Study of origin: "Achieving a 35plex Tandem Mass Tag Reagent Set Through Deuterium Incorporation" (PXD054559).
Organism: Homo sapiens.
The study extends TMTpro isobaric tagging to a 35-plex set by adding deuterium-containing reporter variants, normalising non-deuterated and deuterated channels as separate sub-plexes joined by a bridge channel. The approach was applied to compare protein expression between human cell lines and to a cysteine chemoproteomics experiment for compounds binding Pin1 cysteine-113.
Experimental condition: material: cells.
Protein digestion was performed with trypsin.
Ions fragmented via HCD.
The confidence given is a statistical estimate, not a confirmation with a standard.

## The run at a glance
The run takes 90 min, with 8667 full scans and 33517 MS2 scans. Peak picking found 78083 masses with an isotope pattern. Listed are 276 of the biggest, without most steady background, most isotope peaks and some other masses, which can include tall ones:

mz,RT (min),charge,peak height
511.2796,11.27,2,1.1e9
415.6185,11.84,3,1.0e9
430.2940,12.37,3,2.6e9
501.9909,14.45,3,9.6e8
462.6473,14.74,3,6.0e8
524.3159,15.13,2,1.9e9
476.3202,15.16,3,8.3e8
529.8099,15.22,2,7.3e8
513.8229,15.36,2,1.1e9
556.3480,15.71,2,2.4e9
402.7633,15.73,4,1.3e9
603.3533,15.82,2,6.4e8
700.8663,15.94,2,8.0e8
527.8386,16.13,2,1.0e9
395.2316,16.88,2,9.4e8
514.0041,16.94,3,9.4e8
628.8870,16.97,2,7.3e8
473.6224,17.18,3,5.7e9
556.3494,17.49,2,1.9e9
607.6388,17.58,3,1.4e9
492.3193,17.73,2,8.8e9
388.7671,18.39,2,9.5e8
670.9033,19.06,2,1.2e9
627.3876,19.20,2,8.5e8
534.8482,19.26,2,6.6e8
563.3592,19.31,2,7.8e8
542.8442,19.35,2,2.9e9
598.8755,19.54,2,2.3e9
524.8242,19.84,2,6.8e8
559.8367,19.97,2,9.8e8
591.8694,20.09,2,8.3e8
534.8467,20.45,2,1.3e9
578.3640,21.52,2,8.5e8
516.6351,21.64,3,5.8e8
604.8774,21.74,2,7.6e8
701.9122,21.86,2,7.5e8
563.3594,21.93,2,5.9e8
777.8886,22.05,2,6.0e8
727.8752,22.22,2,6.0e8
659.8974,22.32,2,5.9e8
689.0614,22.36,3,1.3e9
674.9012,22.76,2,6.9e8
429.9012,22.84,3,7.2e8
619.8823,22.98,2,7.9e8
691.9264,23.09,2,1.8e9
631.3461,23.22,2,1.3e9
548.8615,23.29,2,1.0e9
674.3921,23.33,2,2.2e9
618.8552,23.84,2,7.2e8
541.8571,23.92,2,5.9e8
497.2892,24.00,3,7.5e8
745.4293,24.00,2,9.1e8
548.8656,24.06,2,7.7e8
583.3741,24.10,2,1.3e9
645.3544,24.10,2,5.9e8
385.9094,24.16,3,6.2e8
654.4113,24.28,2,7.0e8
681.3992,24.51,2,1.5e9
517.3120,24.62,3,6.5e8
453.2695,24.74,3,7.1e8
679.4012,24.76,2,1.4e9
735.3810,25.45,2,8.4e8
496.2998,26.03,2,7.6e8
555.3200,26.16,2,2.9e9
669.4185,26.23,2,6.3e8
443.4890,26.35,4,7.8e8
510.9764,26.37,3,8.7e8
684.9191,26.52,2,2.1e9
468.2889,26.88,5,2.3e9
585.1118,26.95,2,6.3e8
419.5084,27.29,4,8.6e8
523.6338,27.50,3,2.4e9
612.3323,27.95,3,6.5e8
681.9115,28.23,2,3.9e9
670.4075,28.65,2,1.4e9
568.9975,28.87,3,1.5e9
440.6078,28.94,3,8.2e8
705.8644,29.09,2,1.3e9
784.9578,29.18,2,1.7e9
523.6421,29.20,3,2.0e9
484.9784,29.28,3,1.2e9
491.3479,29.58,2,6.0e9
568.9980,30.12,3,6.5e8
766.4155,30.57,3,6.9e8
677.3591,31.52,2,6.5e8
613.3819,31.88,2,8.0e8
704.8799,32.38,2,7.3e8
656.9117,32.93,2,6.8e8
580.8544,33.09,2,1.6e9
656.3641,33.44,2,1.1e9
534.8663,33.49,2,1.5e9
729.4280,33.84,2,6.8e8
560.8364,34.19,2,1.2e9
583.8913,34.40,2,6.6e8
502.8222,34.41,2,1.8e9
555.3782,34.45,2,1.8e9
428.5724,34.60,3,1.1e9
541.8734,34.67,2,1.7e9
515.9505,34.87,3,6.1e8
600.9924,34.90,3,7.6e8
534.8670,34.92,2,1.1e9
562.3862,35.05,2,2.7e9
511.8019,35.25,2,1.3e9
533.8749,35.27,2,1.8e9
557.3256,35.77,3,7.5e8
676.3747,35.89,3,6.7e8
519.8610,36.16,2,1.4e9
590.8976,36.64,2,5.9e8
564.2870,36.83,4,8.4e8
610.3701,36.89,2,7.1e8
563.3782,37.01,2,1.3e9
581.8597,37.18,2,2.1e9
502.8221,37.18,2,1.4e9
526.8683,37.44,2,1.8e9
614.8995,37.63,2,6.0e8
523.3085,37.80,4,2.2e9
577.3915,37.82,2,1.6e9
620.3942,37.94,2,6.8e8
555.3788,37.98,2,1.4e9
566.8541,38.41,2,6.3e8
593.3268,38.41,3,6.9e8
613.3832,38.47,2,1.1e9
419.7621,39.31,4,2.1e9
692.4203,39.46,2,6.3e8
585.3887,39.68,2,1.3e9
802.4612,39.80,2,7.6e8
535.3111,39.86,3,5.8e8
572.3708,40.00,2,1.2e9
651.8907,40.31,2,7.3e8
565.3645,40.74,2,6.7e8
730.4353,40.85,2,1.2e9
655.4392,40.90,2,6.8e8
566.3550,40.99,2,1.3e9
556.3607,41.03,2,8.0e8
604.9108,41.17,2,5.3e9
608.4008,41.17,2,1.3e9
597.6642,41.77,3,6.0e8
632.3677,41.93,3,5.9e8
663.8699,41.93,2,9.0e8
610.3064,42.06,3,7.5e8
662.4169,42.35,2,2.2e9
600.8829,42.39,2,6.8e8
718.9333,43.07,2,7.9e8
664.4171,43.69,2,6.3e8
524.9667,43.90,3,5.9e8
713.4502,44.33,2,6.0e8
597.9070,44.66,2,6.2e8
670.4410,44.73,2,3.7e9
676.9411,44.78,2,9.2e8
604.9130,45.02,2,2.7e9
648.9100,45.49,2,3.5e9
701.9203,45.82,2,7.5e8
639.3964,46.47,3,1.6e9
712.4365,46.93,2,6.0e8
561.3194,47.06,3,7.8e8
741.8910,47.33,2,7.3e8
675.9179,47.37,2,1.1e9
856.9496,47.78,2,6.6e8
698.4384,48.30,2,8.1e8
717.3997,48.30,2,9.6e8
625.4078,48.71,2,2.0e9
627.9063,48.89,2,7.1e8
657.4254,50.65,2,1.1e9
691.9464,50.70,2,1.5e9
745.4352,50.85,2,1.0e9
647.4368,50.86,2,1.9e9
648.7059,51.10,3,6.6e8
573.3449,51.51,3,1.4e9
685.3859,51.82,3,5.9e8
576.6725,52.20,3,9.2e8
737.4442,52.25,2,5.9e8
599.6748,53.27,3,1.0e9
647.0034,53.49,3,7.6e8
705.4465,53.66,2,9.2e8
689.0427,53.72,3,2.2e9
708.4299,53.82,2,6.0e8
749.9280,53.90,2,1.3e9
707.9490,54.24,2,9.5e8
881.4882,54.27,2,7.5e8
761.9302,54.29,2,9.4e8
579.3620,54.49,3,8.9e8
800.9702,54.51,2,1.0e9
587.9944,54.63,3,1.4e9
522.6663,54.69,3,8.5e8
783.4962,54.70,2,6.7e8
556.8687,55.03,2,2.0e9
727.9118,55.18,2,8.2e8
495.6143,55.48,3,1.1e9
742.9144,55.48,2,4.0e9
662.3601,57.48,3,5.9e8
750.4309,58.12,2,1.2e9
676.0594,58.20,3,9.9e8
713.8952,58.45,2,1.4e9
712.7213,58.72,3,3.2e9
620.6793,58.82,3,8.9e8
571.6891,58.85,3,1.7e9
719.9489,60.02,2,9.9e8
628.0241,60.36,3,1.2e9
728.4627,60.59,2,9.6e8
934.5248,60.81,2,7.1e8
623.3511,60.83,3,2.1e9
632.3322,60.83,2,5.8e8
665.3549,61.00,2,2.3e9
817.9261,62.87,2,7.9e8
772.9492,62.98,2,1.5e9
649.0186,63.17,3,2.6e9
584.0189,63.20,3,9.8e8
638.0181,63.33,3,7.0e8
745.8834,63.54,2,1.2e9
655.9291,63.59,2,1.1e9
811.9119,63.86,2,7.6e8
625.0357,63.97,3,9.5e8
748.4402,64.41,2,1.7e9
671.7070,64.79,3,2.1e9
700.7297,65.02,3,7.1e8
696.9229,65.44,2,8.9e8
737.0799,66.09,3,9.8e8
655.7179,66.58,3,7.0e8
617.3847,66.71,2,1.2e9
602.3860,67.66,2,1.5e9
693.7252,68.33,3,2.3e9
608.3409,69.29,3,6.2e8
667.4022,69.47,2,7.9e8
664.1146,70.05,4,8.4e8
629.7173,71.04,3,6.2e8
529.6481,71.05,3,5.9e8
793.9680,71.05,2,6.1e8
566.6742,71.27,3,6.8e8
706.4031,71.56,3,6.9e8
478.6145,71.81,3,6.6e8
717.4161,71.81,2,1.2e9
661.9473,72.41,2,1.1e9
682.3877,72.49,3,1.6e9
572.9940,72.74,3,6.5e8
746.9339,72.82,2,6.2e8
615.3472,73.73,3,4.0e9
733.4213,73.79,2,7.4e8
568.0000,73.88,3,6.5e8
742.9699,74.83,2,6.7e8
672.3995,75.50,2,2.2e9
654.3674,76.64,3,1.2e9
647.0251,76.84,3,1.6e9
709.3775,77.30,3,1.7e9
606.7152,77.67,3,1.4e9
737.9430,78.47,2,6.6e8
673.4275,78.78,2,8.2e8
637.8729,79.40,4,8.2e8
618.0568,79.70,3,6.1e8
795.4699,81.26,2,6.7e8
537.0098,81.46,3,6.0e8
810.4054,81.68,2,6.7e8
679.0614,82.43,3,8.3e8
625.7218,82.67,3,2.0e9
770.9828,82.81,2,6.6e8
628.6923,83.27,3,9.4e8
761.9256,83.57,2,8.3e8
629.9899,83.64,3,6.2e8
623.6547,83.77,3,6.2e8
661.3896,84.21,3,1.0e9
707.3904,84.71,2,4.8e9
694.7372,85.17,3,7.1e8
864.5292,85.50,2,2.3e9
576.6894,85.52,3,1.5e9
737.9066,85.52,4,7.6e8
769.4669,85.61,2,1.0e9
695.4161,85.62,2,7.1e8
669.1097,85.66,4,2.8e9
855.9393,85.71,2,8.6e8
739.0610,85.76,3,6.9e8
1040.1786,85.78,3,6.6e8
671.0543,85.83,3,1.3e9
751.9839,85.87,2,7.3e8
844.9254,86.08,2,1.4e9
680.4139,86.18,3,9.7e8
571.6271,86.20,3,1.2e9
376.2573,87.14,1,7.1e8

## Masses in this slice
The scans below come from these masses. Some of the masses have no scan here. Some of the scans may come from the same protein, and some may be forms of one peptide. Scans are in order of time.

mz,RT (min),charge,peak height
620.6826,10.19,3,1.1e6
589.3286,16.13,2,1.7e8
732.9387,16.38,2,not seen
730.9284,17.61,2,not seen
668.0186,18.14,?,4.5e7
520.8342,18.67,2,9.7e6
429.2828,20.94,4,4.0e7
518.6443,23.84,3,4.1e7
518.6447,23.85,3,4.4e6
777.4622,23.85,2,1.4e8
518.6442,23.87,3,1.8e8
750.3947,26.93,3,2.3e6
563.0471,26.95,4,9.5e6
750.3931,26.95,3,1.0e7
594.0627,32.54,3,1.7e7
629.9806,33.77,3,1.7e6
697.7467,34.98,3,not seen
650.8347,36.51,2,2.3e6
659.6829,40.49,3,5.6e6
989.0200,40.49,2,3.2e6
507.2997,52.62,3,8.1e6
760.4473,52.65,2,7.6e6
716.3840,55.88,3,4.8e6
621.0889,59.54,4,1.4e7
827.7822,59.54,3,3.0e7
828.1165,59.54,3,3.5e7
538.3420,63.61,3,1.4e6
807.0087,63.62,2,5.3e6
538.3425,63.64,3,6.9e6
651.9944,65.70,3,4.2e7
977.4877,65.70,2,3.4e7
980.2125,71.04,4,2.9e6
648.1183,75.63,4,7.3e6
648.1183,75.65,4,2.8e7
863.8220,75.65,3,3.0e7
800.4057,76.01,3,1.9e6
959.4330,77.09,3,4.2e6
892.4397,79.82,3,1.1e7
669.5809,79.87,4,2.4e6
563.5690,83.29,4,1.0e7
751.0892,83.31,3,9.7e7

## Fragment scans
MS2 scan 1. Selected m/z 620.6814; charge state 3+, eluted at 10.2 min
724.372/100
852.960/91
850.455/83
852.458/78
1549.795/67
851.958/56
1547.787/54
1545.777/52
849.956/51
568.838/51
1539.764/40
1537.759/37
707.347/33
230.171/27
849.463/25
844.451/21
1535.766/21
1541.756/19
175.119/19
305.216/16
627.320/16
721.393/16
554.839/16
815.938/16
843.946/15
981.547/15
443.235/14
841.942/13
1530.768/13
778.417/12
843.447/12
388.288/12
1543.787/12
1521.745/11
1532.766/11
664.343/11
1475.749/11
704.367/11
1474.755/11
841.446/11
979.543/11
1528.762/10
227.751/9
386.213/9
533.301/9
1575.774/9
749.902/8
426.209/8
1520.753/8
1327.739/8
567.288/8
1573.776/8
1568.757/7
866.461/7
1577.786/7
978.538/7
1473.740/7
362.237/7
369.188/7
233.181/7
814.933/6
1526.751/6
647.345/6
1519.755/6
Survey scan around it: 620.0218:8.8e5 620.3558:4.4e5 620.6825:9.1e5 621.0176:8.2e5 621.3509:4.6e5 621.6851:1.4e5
Assigned peaks:
y1	175.119
whole tag	305.216
b1	362.237
y3-NH3	369.188
y3	386.213
y4-NH3	426.209
y4	443.235
b3	533.301
b7 2+	568.838
y6	627.320
b5	647.345
b6	704.367
y7-NH3	707.347
y12 2+	721.393
y7	724.372
y13 2+	749.902
y11	1327.739
Sequence: [+304.2071]-GGNGGGK[+304.2071]PPSGPNR
Probability correct: 99%

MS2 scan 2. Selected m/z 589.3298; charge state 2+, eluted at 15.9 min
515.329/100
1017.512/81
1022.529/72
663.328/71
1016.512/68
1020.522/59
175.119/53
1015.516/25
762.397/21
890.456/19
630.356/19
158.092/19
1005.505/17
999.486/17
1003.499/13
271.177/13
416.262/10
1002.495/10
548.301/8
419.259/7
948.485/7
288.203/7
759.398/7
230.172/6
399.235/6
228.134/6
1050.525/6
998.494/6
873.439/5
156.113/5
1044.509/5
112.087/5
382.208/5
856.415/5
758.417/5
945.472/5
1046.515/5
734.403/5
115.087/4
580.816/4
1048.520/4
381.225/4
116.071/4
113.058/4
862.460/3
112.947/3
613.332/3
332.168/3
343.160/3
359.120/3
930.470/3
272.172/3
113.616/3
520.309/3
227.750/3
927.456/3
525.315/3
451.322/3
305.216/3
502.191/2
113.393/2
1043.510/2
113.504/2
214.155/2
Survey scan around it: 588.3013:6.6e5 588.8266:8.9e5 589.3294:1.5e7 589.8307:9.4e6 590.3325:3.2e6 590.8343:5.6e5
Assigned peaks:
imm R-NH3	112.087
y1-NH3	158.092
y1	175.119
int. VQ	228.134
y2-NH3	271.177
y2	288.203
whole tag	305.216
int. DVQ	343.160
y3-NH3	399.235
y3	416.262
b1	419.259
y4	515.329
a2	520.309
b2	548.301
parent-NH3 2+	580.816
y5-NH3	613.332
y5	630.356
b3	663.328
a4	734.403
y6	759.398
b4	762.397
a5	862.460
b5	890.456
Sequence: [+304.2071]-NEDVQLR
Probability correct: 99%

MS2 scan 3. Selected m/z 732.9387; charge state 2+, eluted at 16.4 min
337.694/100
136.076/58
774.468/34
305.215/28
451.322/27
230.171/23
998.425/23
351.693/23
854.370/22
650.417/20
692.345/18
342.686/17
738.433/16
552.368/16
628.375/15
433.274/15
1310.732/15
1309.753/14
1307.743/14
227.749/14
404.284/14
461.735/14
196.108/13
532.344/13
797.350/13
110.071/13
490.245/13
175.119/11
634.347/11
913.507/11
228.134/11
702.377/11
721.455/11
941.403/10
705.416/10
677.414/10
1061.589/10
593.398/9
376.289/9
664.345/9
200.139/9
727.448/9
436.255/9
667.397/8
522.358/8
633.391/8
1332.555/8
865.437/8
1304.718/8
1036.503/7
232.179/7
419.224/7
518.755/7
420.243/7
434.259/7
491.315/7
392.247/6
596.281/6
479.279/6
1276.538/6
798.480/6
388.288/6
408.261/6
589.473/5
Assigned peaks:
imm H	110.071
whole tag	305.215
a1	376.289
b1	404.284
y1	451.322
b2	491.315
y2	552.368
b3	628.375
y3	667.397
b4	727.448
y4	738.433
b5	798.480
b6	913.507
y7	1061.589
Sequence: [+304.2071]-VSHVADTK[+304.2071]
Probability correct: 99%

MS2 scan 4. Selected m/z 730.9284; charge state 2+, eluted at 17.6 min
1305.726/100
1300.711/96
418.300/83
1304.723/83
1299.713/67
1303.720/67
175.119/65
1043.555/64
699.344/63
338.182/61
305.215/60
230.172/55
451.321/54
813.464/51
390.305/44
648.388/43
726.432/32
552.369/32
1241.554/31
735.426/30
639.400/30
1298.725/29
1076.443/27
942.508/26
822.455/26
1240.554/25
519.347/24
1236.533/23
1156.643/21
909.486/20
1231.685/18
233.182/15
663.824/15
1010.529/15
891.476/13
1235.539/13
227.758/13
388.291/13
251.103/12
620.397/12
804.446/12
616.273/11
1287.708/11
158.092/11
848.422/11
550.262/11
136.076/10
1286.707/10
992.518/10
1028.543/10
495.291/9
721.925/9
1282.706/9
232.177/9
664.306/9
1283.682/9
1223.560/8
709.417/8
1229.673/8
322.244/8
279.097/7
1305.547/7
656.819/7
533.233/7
Assigned peaks:
whole tag	305.215
a1	390.305
b1	418.300
y1	451.321
b2	519.347
y2	552.369
a3	620.397
y3	639.400
b3	648.388
parent-H2O 2+	721.925
y4	726.432
b4	735.426
b5-H2O	804.446
y5	813.464
b5	822.455
b6-H2O	891.476
b6	909.486
y6	942.508
b7-H2O	992.518
b7	1010.529
y7	1043.555
Sequence: [+304.2071]-ITESSSTK[+304.2071]
Probability correct: 99%

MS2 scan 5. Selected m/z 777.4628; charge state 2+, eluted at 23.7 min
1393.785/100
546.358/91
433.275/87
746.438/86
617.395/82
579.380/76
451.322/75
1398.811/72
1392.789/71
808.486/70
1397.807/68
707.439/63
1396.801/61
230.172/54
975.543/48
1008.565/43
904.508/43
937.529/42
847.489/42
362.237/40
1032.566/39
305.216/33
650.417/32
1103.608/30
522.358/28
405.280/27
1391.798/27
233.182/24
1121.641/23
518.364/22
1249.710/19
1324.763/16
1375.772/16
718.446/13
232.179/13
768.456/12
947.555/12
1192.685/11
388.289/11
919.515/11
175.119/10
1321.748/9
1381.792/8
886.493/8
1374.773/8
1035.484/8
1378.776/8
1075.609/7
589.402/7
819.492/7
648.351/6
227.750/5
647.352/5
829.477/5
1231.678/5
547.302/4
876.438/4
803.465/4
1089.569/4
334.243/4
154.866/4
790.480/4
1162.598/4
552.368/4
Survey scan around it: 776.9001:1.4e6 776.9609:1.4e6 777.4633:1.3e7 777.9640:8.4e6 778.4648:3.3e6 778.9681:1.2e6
Assigned peaks:
whole tag	305.216
a1	334.243
b1	362.237
a2	405.280
b2	433.275
y1	451.322
a3	518.364
y2	522.358
b3	546.358
y3	579.380
a4	589.402
b4	617.395
y4	650.417
y5	707.439
a5	718.446
b5	746.438
parent-H2O 2+	768.456
y6-H2O	790.480
y6	808.486
a6	819.492
b6-H2O	829.477
b6	847.489
b7-H2O	886.493
b7	904.508
y7-H2O	919.515
y7	937.529
a8	947.555
b8	975.543
y8	1008.565
b9	1032.566
a10	1075.609
b10	1103.608
y9	1121.641
y10	1192.685
Sequence: [+304.2071]-GALAETGAGAK[+304.2071]
Probability correct: 99%

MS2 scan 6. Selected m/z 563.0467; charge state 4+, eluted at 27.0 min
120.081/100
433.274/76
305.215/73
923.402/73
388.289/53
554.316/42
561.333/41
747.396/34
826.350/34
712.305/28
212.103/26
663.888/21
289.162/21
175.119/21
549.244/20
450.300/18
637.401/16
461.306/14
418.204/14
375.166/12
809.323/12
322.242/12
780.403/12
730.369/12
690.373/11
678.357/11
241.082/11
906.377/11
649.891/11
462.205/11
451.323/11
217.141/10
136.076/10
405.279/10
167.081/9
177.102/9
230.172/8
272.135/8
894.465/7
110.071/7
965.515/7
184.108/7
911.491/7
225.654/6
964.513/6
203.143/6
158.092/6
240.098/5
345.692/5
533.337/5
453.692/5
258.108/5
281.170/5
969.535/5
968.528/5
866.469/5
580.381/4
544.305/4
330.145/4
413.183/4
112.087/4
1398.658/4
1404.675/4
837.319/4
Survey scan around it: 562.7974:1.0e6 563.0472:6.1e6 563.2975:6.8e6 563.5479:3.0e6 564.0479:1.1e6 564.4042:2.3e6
Assigned peaks:
imm R-NH3	112.087
imm F	120.081
imm Y	136.076
y1-NH3	158.092
y1	175.119
int. PN-CO	184.108
int. PN	212.103
int. QE-H2O	240.098
int. QE	258.108
y2-NH3	272.135
y2	289.162
whole tag	305.215
int. PNY	375.166
a1	405.279
y3	418.204
b1	433.274
y7-NH3 2+	453.692
y7 2+	462.205
a2	533.337
b2-NH3	544.305
y4	549.244
b2	561.333
int. FK[+304.2071]	580.381
int. GFK[+304.2071]	637.401
b6 2+	663.888
y8 2+	678.357
b3	690.373
y5	712.305
b4-NH3	730.369
b4	747.396
y10 2+	780.403
y6-NH3	809.323
y6	826.350
a5	866.469
b5	894.465
y7-NH3	906.377
y7	923.402
Sequence: [+304.2071]-QQEGFK[+304.2071]PNYMENR
Probability correct: 99%

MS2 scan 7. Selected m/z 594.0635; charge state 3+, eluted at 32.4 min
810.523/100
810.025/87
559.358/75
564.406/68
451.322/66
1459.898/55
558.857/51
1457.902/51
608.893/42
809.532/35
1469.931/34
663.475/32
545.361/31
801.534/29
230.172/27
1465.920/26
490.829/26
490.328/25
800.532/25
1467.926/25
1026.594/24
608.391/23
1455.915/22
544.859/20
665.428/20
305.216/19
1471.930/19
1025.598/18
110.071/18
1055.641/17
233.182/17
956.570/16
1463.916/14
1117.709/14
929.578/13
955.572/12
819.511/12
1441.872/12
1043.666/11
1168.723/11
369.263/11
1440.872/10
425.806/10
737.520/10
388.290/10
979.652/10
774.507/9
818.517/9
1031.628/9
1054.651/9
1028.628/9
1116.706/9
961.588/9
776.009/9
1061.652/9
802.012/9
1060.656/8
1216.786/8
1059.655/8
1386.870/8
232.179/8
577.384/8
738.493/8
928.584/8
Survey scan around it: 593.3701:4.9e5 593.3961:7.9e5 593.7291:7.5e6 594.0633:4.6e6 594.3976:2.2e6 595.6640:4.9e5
Assigned peaks:
imm H	110.071
whole tag	305.216
b1 2+	369.263
b2 2+	425.806
y1	451.322
b3 2+	490.328
b3 2+ M+1	490.829
b4 2+	558.857
b4 2+ M+1	559.358
y2	564.406
b5 2+	608.391
b5 2+ M+1	608.893
y3	663.475
b1	737.520
y4	800.532
y4 M+1	801.534
y5	929.578
b3	979.652
b4	1116.706
b4 M+1	1117.709
Sequence: [+304.2071]-K[+304.2071]LEHVIK[+304.2071] selected as M+1
Probability correct: 99%

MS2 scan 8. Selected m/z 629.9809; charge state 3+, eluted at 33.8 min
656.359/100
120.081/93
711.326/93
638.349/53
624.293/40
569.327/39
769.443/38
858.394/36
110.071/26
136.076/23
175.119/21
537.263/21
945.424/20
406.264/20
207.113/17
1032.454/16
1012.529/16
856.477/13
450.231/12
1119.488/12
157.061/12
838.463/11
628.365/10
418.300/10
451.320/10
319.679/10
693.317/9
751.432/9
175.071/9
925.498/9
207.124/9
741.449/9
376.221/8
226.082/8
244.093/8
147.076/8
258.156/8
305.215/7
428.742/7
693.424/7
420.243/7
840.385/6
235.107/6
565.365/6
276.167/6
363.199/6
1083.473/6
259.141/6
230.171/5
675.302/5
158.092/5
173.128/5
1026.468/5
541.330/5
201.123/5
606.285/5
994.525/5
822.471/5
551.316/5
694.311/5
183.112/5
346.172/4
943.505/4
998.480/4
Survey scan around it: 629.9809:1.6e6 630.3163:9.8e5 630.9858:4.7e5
Assigned peaks:
imm F	120.081
imm Y	136.076
int. SS-CO	147.076
int. SS-H2O	157.061
y1-NH3	158.092
int. SL-CO	173.128
int. SS	175.071
y1	175.119
int. SL-H2O	183.112
int. SL	201.123
int. SF-CO	207.113
int. SF	235.107
y2-H2O	258.156
y2-NH3	259.141
y2	276.167
whole tag	305.215
y3-NH3	346.172
y3	363.199
b1	406.264
y4	450.231
y5	537.263
a2	541.330
b2-H2O	551.316
b2	569.327
y6-H2O	606.285
y6	624.293
a3	628.365
b3-H2O	638.349
b3	656.359
y7-H2O	693.317
y7	711.326
a4	741.449
b4-H2O	751.432
b4	769.443
b5-H2O	838.463
y8-H2O	840.385
b5	856.477
y8	858.394
b6-H2O	925.498
b6	943.505
y9	945.424
b7-H2O	1012.529
y10	1032.454
y11	1119.488
Sequence: [+304.2071]-TYSLSSSFSSSSSTR
Probability correct: 99%

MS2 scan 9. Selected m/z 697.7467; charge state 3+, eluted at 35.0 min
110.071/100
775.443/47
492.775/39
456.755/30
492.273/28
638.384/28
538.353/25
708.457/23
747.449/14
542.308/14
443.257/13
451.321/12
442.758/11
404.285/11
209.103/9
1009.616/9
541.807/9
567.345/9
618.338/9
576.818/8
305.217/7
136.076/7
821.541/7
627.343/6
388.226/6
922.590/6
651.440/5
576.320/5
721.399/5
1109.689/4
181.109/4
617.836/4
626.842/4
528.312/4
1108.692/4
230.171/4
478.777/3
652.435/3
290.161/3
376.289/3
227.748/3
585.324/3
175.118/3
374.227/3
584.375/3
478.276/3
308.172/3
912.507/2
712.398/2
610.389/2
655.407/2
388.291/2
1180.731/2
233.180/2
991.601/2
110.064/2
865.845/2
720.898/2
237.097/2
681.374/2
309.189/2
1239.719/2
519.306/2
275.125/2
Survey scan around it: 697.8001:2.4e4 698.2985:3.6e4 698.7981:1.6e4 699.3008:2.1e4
Assigned peaks:
imm H	110.071
imm Y	136.076
int. AH-CO	181.109
int. AH	209.103
int. HH	275.125
whole tag	305.217
int. HAV	308.172
a1	376.289
b4 2+	388.226
b1	404.285
y1	451.321
b5 2+	456.755
b6 2+	492.273
y2	538.353
b7 2+	541.807
b2	567.345
b8-H2O 2+	576.320
b8 2+	585.324
a3	610.389
b9-H2O 2+	626.842
b9-H2O 2+ M+1	627.343
b3	638.384
y3	651.440
y4	708.457
b11 2+	720.898
a4	747.449
b4	775.443
y5	821.541
b5	912.507
y6	922.590
y7	1009.616
y8	1108.692
y8 M+1	1109.689
Sequence: [+304.2071]-VYAHHAVSTLGISK[+304.2071]
Probability correct: 99%

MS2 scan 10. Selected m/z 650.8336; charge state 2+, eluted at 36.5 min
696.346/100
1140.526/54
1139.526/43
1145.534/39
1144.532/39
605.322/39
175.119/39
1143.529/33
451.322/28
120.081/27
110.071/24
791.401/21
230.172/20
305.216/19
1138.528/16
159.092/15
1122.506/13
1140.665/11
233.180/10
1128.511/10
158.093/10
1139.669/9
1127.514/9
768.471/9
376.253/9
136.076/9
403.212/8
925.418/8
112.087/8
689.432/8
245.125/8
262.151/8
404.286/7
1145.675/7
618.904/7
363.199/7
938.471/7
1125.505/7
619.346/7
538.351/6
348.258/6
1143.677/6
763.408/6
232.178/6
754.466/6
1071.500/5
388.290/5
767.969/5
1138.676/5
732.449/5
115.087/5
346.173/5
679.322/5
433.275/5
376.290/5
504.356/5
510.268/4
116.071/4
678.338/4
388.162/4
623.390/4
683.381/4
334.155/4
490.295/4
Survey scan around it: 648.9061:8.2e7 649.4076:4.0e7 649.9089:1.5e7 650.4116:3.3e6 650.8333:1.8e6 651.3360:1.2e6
Assigned peaks:
imm R-NH3	112.087
imm F	120.081
y1-NH3	158.093
imm W	159.092
y1	175.119
y2-NH3	245.125
y2	262.151
whole tag	305.216
y3-NH3	346.173
a1	348.258
y3	363.199
b1	376.253
b2	433.275
b3	490.295
y4	510.268
b4	605.322
y5-H2O	678.338
y5-NH3	679.322
y5	696.346
a5	763.408
b5	791.401
y8	925.418
b6	938.471
Sequence: [+304.2071]-AGGDWFTSR
Probability correct: 99%

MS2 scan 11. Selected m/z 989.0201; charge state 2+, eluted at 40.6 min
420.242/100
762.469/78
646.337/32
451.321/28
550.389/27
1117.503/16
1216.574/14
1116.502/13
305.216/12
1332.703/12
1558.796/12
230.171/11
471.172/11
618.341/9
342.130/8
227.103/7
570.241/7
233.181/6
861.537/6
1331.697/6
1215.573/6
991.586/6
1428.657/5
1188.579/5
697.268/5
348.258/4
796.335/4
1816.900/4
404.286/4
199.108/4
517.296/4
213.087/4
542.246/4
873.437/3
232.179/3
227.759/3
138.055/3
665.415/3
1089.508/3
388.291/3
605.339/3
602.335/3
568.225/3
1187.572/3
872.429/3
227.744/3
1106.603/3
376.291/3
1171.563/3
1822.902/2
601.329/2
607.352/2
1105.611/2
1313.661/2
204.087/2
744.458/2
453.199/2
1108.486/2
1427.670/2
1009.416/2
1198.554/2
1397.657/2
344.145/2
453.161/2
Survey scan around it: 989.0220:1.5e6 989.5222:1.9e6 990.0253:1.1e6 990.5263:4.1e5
Assigned peaks:
int. PE-CO	199.108
int. PD	213.087
int. PE	227.103
whole tag	305.216
int. PED	342.130
int. DEV	344.145
b1	420.242
y1	451.321
int. PEPE	453.199
int. EPED	471.172
b2	517.296
y2	550.389
int. PEPED	568.225
int. PEDEV	570.241
a3	618.341
b3	646.337
y3	665.415
int. PEPEDE	697.268
y4-H2O	744.458
y4	762.469
y5	861.537
b5	872.429
y7	1105.611
b7	1116.502
b7 M+1	1117.503
a8	1187.572
b8	1215.573
y9	1331.697
Sequence: [+304.2071]-DPEPEDEVPDVK[+304.2071]
Probability correct: 99%

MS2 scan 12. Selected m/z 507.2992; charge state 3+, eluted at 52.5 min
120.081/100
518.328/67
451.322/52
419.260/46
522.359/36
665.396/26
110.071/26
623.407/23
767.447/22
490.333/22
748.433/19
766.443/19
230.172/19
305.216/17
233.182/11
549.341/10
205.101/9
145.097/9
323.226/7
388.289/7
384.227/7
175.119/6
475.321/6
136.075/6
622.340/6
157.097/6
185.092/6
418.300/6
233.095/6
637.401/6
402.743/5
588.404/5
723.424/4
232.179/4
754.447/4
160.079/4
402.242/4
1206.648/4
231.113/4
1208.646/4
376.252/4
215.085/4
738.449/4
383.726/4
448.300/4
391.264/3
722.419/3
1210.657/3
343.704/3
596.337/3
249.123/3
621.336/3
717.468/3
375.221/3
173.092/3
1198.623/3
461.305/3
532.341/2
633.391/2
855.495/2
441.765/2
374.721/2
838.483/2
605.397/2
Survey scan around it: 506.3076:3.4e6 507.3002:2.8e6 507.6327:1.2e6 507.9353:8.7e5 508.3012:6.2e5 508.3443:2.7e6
Assigned peaks:
imm F	120.081
int. TA-CO	145.097
int. TA	173.092
int. TM-CO	205.101
int. TM-H2O	215.085
int. FT-H2O	231.113
int. TM	233.095
int. FT	249.123
whole tag	305.216
a1	391.264
b1	419.260
y1	451.322
a2	490.333
b2	518.328
y2	522.359
y3-H2O	605.397
y3	623.407
a3	637.401
b3	665.396
a4	738.449
b4-H2O	748.433
y4	754.447
b4	766.443
y5	855.495
Sequence: [+304.2071]-NVFTMTAK[+304.2071]
Probability correct: 99%

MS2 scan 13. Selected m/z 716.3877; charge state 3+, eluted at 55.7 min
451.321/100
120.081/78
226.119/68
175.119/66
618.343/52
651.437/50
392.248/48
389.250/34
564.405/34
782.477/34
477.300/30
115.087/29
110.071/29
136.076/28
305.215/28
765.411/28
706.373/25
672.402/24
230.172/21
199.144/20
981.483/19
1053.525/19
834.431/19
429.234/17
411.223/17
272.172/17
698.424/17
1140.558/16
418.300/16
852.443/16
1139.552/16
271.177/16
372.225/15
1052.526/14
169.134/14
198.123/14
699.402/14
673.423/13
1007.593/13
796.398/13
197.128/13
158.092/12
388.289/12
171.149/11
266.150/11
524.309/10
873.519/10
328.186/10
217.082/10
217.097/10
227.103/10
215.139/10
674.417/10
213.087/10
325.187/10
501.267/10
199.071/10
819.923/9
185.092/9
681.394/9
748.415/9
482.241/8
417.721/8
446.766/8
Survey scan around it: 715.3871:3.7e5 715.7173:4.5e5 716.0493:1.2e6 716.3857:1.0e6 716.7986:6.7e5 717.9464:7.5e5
Assigned peaks:
imm F	120.081
whole tag	305.215
b1	392.248
y5-H2O 2+	446.766
y1	451.321
y2	564.405
b3	618.343
y3	651.437
b4	765.411
y4	782.477
b5-H2O	834.431
b5	852.443
b6	981.483
y6	1007.593
b7	1052.526
b7 M+1	1053.525
b8	1139.552
b8 M+1	1140.558
Sequence: [+304.2071]-SPEFSEASPQMSLK[+304.2071] selected as M+1
Probability correct: 99%

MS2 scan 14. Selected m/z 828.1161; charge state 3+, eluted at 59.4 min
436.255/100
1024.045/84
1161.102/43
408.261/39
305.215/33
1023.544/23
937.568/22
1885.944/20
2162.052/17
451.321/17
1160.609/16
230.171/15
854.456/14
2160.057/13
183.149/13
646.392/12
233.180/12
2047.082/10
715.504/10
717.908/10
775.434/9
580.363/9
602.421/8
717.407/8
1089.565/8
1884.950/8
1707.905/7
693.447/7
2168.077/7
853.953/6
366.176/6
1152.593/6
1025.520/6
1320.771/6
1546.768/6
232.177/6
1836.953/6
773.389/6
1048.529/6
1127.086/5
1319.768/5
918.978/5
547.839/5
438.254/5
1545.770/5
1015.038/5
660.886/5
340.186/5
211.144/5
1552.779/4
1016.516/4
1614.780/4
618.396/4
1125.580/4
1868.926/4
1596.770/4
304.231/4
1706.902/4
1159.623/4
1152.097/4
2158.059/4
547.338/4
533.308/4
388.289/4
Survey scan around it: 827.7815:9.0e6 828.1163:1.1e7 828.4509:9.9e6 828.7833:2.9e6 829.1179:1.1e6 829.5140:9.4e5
Assigned peaks:
whole tag	305.215
int. PIE	340.186
a1	408.261
b1	436.255
y1	451.321
b2	533.308
y6 2+	547.338
y6 2+ M+1	547.839
y2	580.363
a3	618.396
b3	646.392
y3	693.447
y9 2+	717.407
y9 2+ M+1	717.908
b4	775.434
y12 2+	853.953
y12 2+ M+1	854.456
y5	937.568
y15-NH3 2+	1015.038
y15 2+	1023.544
y15 2+ M+1	1024.045
b7	1048.529
y8	1319.768
y8 M+1	1320.771
y12	1706.902
y12 M+1	1707.905
b14-NH3	1884.950
b14-NH3 M+1	1885.944
Sequence: [+304.2071]-MPIEGSENPERPFLEK[+304.2071] selected as M+1
Probability correct: 65%
Competing matches: [+304.2071]-MPIEGSEN[+0.9840]PERPFLEK[+304.2071] (15%)
A deamidated peptide is hard to tell from a heavier isotope of the unmodified one.

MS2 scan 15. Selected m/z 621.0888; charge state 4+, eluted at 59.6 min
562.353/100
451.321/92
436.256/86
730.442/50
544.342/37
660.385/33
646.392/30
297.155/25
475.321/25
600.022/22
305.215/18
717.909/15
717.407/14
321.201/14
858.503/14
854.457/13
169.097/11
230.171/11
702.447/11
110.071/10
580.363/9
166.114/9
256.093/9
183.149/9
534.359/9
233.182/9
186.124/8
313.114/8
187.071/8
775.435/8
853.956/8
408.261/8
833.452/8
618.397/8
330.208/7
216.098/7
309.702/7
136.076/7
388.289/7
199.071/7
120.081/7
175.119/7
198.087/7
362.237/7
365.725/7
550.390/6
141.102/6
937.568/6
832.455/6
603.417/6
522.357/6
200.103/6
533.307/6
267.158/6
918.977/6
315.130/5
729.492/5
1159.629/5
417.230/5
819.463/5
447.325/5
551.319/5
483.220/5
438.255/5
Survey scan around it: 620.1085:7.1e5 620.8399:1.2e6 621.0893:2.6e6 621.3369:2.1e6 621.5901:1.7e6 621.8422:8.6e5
Assigned peaks:
imm F	120.081
int. EG	187.071
whole tag	305.215
a1	408.261
b1	436.256
y1	451.321
b2	533.307
y2-H2O	562.353
y2	580.363
a3	618.397
b3	646.392
y8 2+	660.385
y9 2+	717.407
y9 2+ M+1	717.909
b4	775.435
b5	832.455
y12 2+	853.956
y12 2+ M+1	854.457
y5	937.568
Sequence: [+304.2071]-MPIEGSENPERPFLEK[+304.2071]
Probability correct: 99%

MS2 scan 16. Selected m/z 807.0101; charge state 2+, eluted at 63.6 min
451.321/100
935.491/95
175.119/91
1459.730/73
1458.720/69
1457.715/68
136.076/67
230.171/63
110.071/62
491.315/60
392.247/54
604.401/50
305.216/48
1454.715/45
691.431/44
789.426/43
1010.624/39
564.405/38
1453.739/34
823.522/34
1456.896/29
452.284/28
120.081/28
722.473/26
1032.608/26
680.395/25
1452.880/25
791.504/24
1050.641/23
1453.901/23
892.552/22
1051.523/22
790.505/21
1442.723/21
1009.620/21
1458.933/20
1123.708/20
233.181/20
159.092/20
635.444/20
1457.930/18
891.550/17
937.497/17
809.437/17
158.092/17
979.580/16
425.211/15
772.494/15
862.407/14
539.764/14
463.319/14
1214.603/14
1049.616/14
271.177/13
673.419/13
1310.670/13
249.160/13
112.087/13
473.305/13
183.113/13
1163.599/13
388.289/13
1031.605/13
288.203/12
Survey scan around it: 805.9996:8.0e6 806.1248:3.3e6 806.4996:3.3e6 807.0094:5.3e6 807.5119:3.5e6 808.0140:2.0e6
Assigned peaks:
whole tag	305.216
b1	392.247
y1	451.321
a2	463.319
b2-H2O	473.305
b2	491.315
y2	564.405
b3	604.401
y3	635.444
b4-H2O	673.419
b4	691.431
y4	722.473
b5-H2O	772.494
b5	790.505
y5	823.522
b6	891.550
y7	1009.620
b8-H2O	1031.605
b8	1049.616
Sequence: [+304.2071]-SVISVTSALK[+304.2071]
Probability correct: 99%
Likely also present: [+304.2071]-FIDEQNYILR, 2+, precursor 807.95. Ions: y1 175.119, y2 288.203, b3 680.395, b4 809.437, y7 935.491, b5 937.497, b7 1214.603

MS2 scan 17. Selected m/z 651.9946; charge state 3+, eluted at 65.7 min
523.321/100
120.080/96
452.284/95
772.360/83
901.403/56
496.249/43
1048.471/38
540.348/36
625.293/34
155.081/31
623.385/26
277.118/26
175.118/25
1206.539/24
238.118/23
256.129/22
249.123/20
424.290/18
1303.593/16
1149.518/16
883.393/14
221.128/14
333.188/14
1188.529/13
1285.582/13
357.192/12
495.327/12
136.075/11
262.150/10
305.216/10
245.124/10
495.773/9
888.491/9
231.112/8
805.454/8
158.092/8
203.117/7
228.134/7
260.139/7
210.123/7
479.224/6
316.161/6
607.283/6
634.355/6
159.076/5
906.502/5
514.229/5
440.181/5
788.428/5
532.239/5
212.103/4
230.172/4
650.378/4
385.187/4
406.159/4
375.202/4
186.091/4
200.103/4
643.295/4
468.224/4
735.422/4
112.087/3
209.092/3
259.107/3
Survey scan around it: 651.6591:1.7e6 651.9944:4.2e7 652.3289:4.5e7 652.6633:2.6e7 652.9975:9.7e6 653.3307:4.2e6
Assigned peaks:
imm R-NH3	112.087
imm F	120.080
imm Y	136.075
int. PG	155.081
y1-NH3	158.092
int. GT	159.076
y1	175.118
int. AQ	200.103
int. TF-CO	221.128
int. TF-H2O	231.112
int. PGT-H2O	238.118
y2-NH3	245.124
int. TF	249.123
int. PGT	256.129
int. FE-H2O	259.107
y2	262.150
int. FE	277.118
whole tag	305.216
y3-NH3	316.161
y3	333.188
int. EFE	406.159
a1	424.290
int. FEY	440.181
b1	452.284
y4-NH3	479.224
a2	495.327
y4	496.249
b2	523.321
int. PGTFE	532.239
y5-H2O	607.283
a3	623.385
y5	625.293
b3-NH3	634.355
y11-H2O 2+	643.295
y6	772.360
b5-NH3	788.428
b5	805.454
y7-H2O	883.393
b6-H2O	888.491
y7	901.403
b6	906.502
y8	1048.471
y9	1149.518
y10-H2O	1188.529
y10	1206.539
y11-H2O	1285.582
y11	1303.593
Sequence: [+304.2071]-FAQPGTFEFEYASR
Probability correct: 99%

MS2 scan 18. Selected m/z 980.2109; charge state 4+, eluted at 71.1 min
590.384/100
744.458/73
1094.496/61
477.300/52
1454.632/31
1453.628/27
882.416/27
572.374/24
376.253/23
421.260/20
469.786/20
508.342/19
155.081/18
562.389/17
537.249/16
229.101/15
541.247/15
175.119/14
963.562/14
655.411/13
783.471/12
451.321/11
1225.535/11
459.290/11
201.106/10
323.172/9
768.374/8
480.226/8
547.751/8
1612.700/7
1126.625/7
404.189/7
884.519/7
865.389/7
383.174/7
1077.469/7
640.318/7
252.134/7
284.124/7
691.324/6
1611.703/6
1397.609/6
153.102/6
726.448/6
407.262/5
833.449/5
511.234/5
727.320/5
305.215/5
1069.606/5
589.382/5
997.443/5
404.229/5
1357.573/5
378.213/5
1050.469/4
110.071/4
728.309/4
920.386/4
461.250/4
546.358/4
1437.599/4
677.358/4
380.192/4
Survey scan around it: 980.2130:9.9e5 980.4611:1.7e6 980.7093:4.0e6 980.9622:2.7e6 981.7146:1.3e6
Assigned peaks:
imm H	110.071
int. PG	155.081
y1	175.119
int. PM-CO	201.106
int. PM	229.101
int. PGP	252.134
int. GPE	284.124
whole tag	305.215
int. PGPA	323.172
b1	376.253
int. GPPM	383.174
y3	404.189
b2-H2O	459.290
b2	477.300
int. PGPPM	480.226
int. PGPAMG	511.234
int. PGPPMG	537.249
y4	541.247
y10 2+	547.751
a3	562.389
b3-H2O	572.374
b3	590.384
y5	640.318
b5-H2O	726.448
y13 2+	727.320
b5	744.458
y7	768.374
y8-NH3	865.389
y8	882.416
y17-NH3 2+	920.386
y9	997.443
b8	1069.606
y10-NH3	1077.469
y10	1094.496
b9	1126.625
y11	1225.535
y13	1453.628
y13 M+1	1454.632
y15	1611.703
y15 M+1	1612.700
Sequence: [+304.2071]-ATIPGPPMGPGPAMGPEGAANMGTPMMPDNGAVHNDR
Probability correct: 90%

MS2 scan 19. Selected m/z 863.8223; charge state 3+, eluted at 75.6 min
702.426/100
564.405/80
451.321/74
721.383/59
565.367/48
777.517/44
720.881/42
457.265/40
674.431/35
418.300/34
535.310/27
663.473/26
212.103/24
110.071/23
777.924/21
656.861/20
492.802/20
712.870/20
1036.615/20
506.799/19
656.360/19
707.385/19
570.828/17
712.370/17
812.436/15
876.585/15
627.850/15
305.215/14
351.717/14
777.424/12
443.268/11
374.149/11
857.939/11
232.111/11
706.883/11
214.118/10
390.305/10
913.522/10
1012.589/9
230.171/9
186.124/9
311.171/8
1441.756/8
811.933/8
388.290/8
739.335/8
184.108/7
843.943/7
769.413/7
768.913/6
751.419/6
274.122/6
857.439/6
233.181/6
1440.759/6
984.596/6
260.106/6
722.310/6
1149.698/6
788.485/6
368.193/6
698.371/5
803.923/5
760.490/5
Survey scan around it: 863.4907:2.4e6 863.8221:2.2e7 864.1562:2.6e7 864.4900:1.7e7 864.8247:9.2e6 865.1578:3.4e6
Assigned peaks:
imm H	110.071
int. PN-CO	184.108
int. NV-CO	186.124
int. PN	212.103
int. NV	214.118
int. C[+57.0215]V-CO	232.111
int. C[+57.0215]V	260.106
int. IC[+57.0215]	274.122
whole tag	305.215
int. PNV	311.171
b3 2+	351.717
int. PNVG	368.193
int. C[+57.0215]VN	374.149
a1	390.305
b1	418.300
y1	451.321
b5 2+	457.265
b6 2+	506.799
b7 2+	535.310
y2	564.405
b2	565.367
b8 2+	570.828
b9 2+	627.850
b10 2+	656.360
b10 2+ M+1	656.861
y3	663.473
a3	674.431
b3	702.426
b11-NH3 2+	712.370
b11-NH3 2+ M+1	712.870
b11 2+	720.881
b11 2+ M+1	721.383
y4-NH3	760.490
b12-NH3 2+	768.913
b12-NH3 2+ M+1	769.413
b12 2+	777.424
y4	777.517
b12 2+ M+1	777.924
b13 2+	857.439
b13 2+ M+1	857.939
y5	876.585
b5	913.522
a6	984.596
b6	1012.589
y6	1036.615
y7	1149.698
b11	1440.759
b11 M+1	1441.756
Sequence: [+304.2071]-IFHPNVGANGEIC[+57.0215]VNVLK[+304.2071]
Probability correct: 99%

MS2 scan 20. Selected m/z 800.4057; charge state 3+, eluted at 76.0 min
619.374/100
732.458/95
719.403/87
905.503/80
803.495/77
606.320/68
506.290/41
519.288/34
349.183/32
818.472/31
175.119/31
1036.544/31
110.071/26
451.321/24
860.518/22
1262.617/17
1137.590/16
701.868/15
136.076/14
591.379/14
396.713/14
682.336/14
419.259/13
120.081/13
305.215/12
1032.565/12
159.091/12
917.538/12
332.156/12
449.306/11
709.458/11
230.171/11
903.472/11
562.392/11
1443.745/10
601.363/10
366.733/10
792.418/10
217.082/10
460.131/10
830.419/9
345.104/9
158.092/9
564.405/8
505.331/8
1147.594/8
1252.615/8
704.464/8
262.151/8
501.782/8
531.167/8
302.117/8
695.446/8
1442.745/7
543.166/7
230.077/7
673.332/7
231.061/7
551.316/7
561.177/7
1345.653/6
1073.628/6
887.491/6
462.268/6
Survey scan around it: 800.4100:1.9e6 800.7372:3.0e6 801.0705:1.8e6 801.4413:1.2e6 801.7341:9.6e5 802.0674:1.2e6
Assigned peaks:
y1-NH3	158.092
y1	175.119
int. DT	217.082
int. GGD	230.077
int. DD	231.061
y2	262.151
whole tag	305.215
y3-NH3	332.156
int. GGDD	345.104
y3	349.183
b1	419.259
y4	462.268
b2	506.290
y5	519.288
a3	591.379
b3-H2O	601.363
y6	606.320
b3	619.374
a4	704.464
y7	719.403
b4	732.458
b5	803.495
y8	818.472
b6	860.518
y9-H2O	887.491
y9	905.503
b7	917.538
b8	1032.565
y10	1036.544
y11	1137.590
b9	1147.594
y12	1252.615
b10	1262.617
b11-H2O	1345.653
Sequence: [+304.2071]-NSLLAGGDDDTMSVISGISSR
Probability correct: 99%

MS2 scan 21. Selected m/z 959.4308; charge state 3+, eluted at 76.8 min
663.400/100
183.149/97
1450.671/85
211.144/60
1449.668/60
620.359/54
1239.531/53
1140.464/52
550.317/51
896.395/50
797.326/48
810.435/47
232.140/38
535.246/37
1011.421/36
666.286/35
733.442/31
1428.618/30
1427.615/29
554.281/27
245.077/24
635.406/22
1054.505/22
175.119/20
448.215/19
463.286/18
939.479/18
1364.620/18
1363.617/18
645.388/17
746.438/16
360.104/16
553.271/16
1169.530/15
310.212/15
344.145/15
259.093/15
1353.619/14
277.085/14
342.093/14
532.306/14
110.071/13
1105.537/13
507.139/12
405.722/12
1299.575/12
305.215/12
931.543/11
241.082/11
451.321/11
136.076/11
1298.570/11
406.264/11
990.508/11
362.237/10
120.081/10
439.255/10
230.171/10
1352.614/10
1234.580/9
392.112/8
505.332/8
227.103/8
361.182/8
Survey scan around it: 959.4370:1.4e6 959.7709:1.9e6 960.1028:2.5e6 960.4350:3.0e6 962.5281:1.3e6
Assigned peaks:
y1	175.119
int. PI-CO	183.149
int. PI	211.144
int. EP	227.103
y2	232.140
int. EE-H2O	241.082
int. ED	245.077
int. EE	259.093
int. M[+15.9949]E	277.085
whole tag	305.215
int. PIV	310.212
int. EDD-H2O	342.093
int. VED	344.145
int. EDD	360.104
y3	361.182
b1	362.237
int. M[+15.9949]ED	392.112
int. EPIV	439.255
y4	448.215
b2	463.286
int. M[+15.9949]EDD	507.139
b3-H2O	532.306
y5	535.246
b3	550.317
int. PIVED	554.281
a4	635.406
b4-H2O	645.388
b4	663.400
y6	666.286
b5-CH4SO	746.438
y7	797.326
b5	810.435
y8	896.395
b6	939.479
b7-CH4SO	990.508
y9	1011.421
b7	1054.505
b8-CH4SO	1105.537
y10	1140.464
b8	1169.530
b9-CH4SO	1234.580
y11	1239.531
b9	1298.570
b9 M+1	1299.575
y12	1352.614
y12 M+1	1353.619
b10-CH4SO	1363.617
b10-CH4SO M+1	1364.620
b10	1427.615
b10 M+1	1428.618
y13	1449.668
y13 M+1	1450.671
Sequence: [+304.2071]-GTSLM[+15.9949]EDDEEPIVEDVMMSSEGR
Probability correct: 99%

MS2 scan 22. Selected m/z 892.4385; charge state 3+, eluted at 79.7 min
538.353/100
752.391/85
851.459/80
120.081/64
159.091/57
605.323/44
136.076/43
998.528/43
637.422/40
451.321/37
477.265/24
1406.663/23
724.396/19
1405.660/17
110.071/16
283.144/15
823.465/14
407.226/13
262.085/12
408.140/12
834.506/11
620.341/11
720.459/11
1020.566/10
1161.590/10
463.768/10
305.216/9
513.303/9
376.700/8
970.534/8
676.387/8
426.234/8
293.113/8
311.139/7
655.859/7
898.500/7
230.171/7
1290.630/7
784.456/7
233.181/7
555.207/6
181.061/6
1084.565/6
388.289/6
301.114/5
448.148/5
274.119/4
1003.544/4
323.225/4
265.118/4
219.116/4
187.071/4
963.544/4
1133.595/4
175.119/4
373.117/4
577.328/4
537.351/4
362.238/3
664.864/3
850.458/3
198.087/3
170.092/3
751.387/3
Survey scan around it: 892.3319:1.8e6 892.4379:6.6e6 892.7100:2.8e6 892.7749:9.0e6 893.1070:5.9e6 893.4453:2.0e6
Assigned peaks:
imm F	120.081
imm Y	136.076
imm W	159.091
int. GE	187.071
int. NM[+15.9949]	262.085
int. YE-CO	265.118
int. FY-CO	283.144
int. YE	293.113
int. GEN	301.114
whole tag	305.216
int. FY	311.139
b1	362.238
int. YED	408.140
int. GENM[+15.9949]	448.148
y1	451.321
b2	477.265
y2	538.353
int. FYED	555.207
a3	577.328
b3	605.323
y3	637.422
y4-CH4SO	720.459
a4	724.396
b4	752.391
y4	784.456
a5	823.465
y5-CH4SO	834.506
b5	851.459
y5	898.500
y6-CH4SO	963.544
a6	970.534
b6	998.528
y7-CH4SO	1020.566
y7	1084.565
a7	1133.595
b7	1161.590
b8	1290.630
b9	1405.660
b9 M+1	1406.663
Sequence: [+304.2071]-GDQFVFYEDWGENM[+15.9949]VSK[+304.2071]
Probability correct: 99%

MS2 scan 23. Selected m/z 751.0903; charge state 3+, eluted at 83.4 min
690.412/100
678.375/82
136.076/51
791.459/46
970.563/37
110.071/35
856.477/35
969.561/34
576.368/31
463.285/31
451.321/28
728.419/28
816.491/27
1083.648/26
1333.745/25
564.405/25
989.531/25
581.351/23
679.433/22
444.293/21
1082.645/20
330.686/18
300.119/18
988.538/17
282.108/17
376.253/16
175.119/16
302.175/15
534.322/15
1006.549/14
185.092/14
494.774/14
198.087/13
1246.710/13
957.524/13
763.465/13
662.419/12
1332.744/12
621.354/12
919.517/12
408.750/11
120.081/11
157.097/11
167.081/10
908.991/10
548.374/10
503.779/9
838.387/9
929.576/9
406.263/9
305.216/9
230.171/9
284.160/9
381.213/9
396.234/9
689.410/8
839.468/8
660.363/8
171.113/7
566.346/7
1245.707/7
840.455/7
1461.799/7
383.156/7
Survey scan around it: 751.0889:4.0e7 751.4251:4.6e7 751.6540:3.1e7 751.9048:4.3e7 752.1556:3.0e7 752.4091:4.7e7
Assigned peaks:
imm H	110.071
imm F	120.081
imm Y	136.076
int. GL	171.113
y1	175.119
whole tag	305.216
b1	406.263
y4	444.293
b2	534.322
y5	581.351
b3	621.354
b4-H2O	660.363
b4	678.375
y6	728.419
a5	763.465
b5	791.459
y7	856.477
b6	919.517
y8	969.561
y8 M+1	970.563
b7-H2O	988.538
b15 2+	989.531
b7	1006.549
y9	1082.645
y9 M+1	1083.648
y10	1245.707
y11	1332.744
Sequence: [+304.2071]-TQSGLQSYLLQFHGLVR
Probability correct: 99%

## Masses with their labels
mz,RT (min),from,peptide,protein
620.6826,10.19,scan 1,[+304.2071]-GGNGGGK[+304.2071]PPSGPNR,STAG2
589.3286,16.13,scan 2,[+304.2071]-NEDVQLR,PPP2R1A (or a close relative)
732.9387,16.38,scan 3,[+304.2071]-VSHVADTK[+304.2071],MAGED2
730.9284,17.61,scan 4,[+304.2071]-ITESSSTK[+304.2071],STAG2
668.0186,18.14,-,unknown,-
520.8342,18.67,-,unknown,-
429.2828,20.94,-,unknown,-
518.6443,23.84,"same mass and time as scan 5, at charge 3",[+304.2071]-GALAETGAGAK[+304.2071],MRPS5
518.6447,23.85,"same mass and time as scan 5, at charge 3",[+304.2071]-GALAETGAGAK[+304.2071],MRPS5
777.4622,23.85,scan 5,[+304.2071]-GALAETGAGAK[+304.2071],MRPS5
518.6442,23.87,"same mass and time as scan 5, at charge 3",[+304.2071]-GALAETGAGAK[+304.2071],MRPS5
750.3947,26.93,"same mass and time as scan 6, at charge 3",[+304.2071]-QQEGFK[+304.2071]PNYMENR,PSPC1
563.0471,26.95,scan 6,[+304.2071]-QQEGFK[+304.2071]PNYMENR,PSPC1
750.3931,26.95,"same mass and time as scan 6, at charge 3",[+304.2071]-QQEGFK[+304.2071]PNYMENR,PSPC1
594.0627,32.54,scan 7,[+304.2071]-K[+304.2071]LEHVIK[+304.2071] selected as M+1,CCNT1 (or a close relative)
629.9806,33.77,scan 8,[+304.2071]-TYSLSSSFSSSSSTR,CCNT1
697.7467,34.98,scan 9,[+304.2071]-VYAHHAVSTLGISK[+304.2071],HSDL1
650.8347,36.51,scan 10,[+304.2071]-AGGDWFTSR,PPP2R1A
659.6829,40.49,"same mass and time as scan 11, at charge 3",[+304.2071]-DPEPEDEVPDVK[+304.2071],MRPS5
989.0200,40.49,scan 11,[+304.2071]-DPEPEDEVPDVK[+304.2071],MRPS5
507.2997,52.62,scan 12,[+304.2071]-NVFTMTAK[+304.2071],MRPS5
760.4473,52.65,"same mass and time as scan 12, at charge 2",[+304.2071]-NVFTMTAK[+304.2071],MRPS5
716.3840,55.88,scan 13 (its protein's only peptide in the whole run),[+304.2071]-SPEFSEASPQMSLK[+304.2071] selected as M+1,NEK1 (rests on one peptide)
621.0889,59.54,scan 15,[+304.2071]-MPIEGSENPERPFLEK[+304.2071],CCNT1
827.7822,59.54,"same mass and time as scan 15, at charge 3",[+304.2071]-MPIEGSENPERPFLEK[+304.2071],CCNT1
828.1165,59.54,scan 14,[+304.2071]-MPIEGSENPERPFLEK[+304.2071] selected as M+1 (uncertain),"CCNT1, if the peptide is right"
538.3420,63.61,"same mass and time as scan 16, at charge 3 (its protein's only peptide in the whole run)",[+304.2071]-SVISVTSALK[+304.2071],NEK1 (rests on one peptide)
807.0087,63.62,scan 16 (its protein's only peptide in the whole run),[+304.2071]-SVISVTSALK[+304.2071],NEK1 (rests on one peptide)
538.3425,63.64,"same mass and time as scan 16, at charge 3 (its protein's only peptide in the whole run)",[+304.2071]-SVISVTSALK[+304.2071],NEK1 (rests on one peptide)
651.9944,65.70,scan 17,[+304.2071]-FAQPGTFEFEYASR,PSPC1
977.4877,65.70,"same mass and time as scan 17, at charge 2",[+304.2071]-FAQPGTFEFEYASR,PSPC1
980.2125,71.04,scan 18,[+304.2071]-ATIPGPPMGPGPAMGPEGAANMGTPMMPDNGAVHNDR,PSPC1
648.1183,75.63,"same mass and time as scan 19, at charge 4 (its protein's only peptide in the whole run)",[+304.2071]-IFHPNVGANGEIC[+57.0215]VNVLK[+304.2071],UBE2S (rests on one peptide)
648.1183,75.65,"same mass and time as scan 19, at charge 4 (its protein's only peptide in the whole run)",[+304.2071]-IFHPNVGANGEIC[+57.0215]VNVLK[+304.2071],UBE2S (rests on one peptide)
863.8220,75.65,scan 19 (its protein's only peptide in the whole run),[+304.2071]-IFHPNVGANGEIC[+57.0215]VNVLK[+304.2071],UBE2S (rests on one peptide)
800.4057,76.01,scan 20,[+304.2071]-NSLLAGGDDDTMSVISGISSR,STAG2
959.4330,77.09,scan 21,[+304.2071]-GTSLM[+15.9949]EDDEEPIVEDVMMSSEGR,STAG2
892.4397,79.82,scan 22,[+304.2071]-GDQFVFYEDWGENM[+15.9949]VSK[+304.2071],APEH
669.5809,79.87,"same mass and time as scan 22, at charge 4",[+304.2071]-GDQFVFYEDWGENM[+15.9949]VSK[+304.2071],APEH
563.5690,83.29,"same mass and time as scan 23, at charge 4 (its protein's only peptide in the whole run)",[+304.2071]-TQSGLQSYLLQFHGLVR,PROCR (rests on one peptide)
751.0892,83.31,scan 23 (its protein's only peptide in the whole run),[+304.2071]-TQSGLQSYLLQFHGLVR,PROCR (rests on one peptide)

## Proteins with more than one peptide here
- Scans 1, 4, 20 and 21: 4 peptides of Cohesin subunit SA-2 (STAG2, Q8N3U4). These scans cover residues 56-69, 748-755, 1046-1066 and 1159-1181 of its 1231 residues.
- Scans 2 and 10: 2 peptides of Serine/threonine-protein phosphatase 2A 65 kDa regulatory subunit A alpha isoform (PPP2R1A, P30153). These scans cover residues 22-28 and 136-144 of its 589 residues. 1 of the peptides could also come from a close relative.
- Scans 5, 11 and 12: 3 peptides of Small ribosomal subunit protein uS5m (MRPS5, P82675). These scans cover residues 101-111, 227-234 and 394-405 of its 430 residues.
- Scans 6, 17 and 18: 3 peptides of Paraspeckle component 1 (PSPC1, Q8WXF1). These scans cover residues 265-278, 375-387 and 430-466 of its 523 residues.
- Scans 7, 8 and 15: 3 peptides of Cyclin-T1 (CCNT1, O60563). These scans cover residues 100-106, 439-454 and 558-572 of its 726 residues. 1 of the peptides could also come from a close relative. Scan 14 may belong here too.
- Scans 13 and 16: 2 peptides of Serine/threonine-protein kinase Nek1 (NEK1, Q96PY6). These scans cover residues 672-681 and 874-887 of its 1258 residues.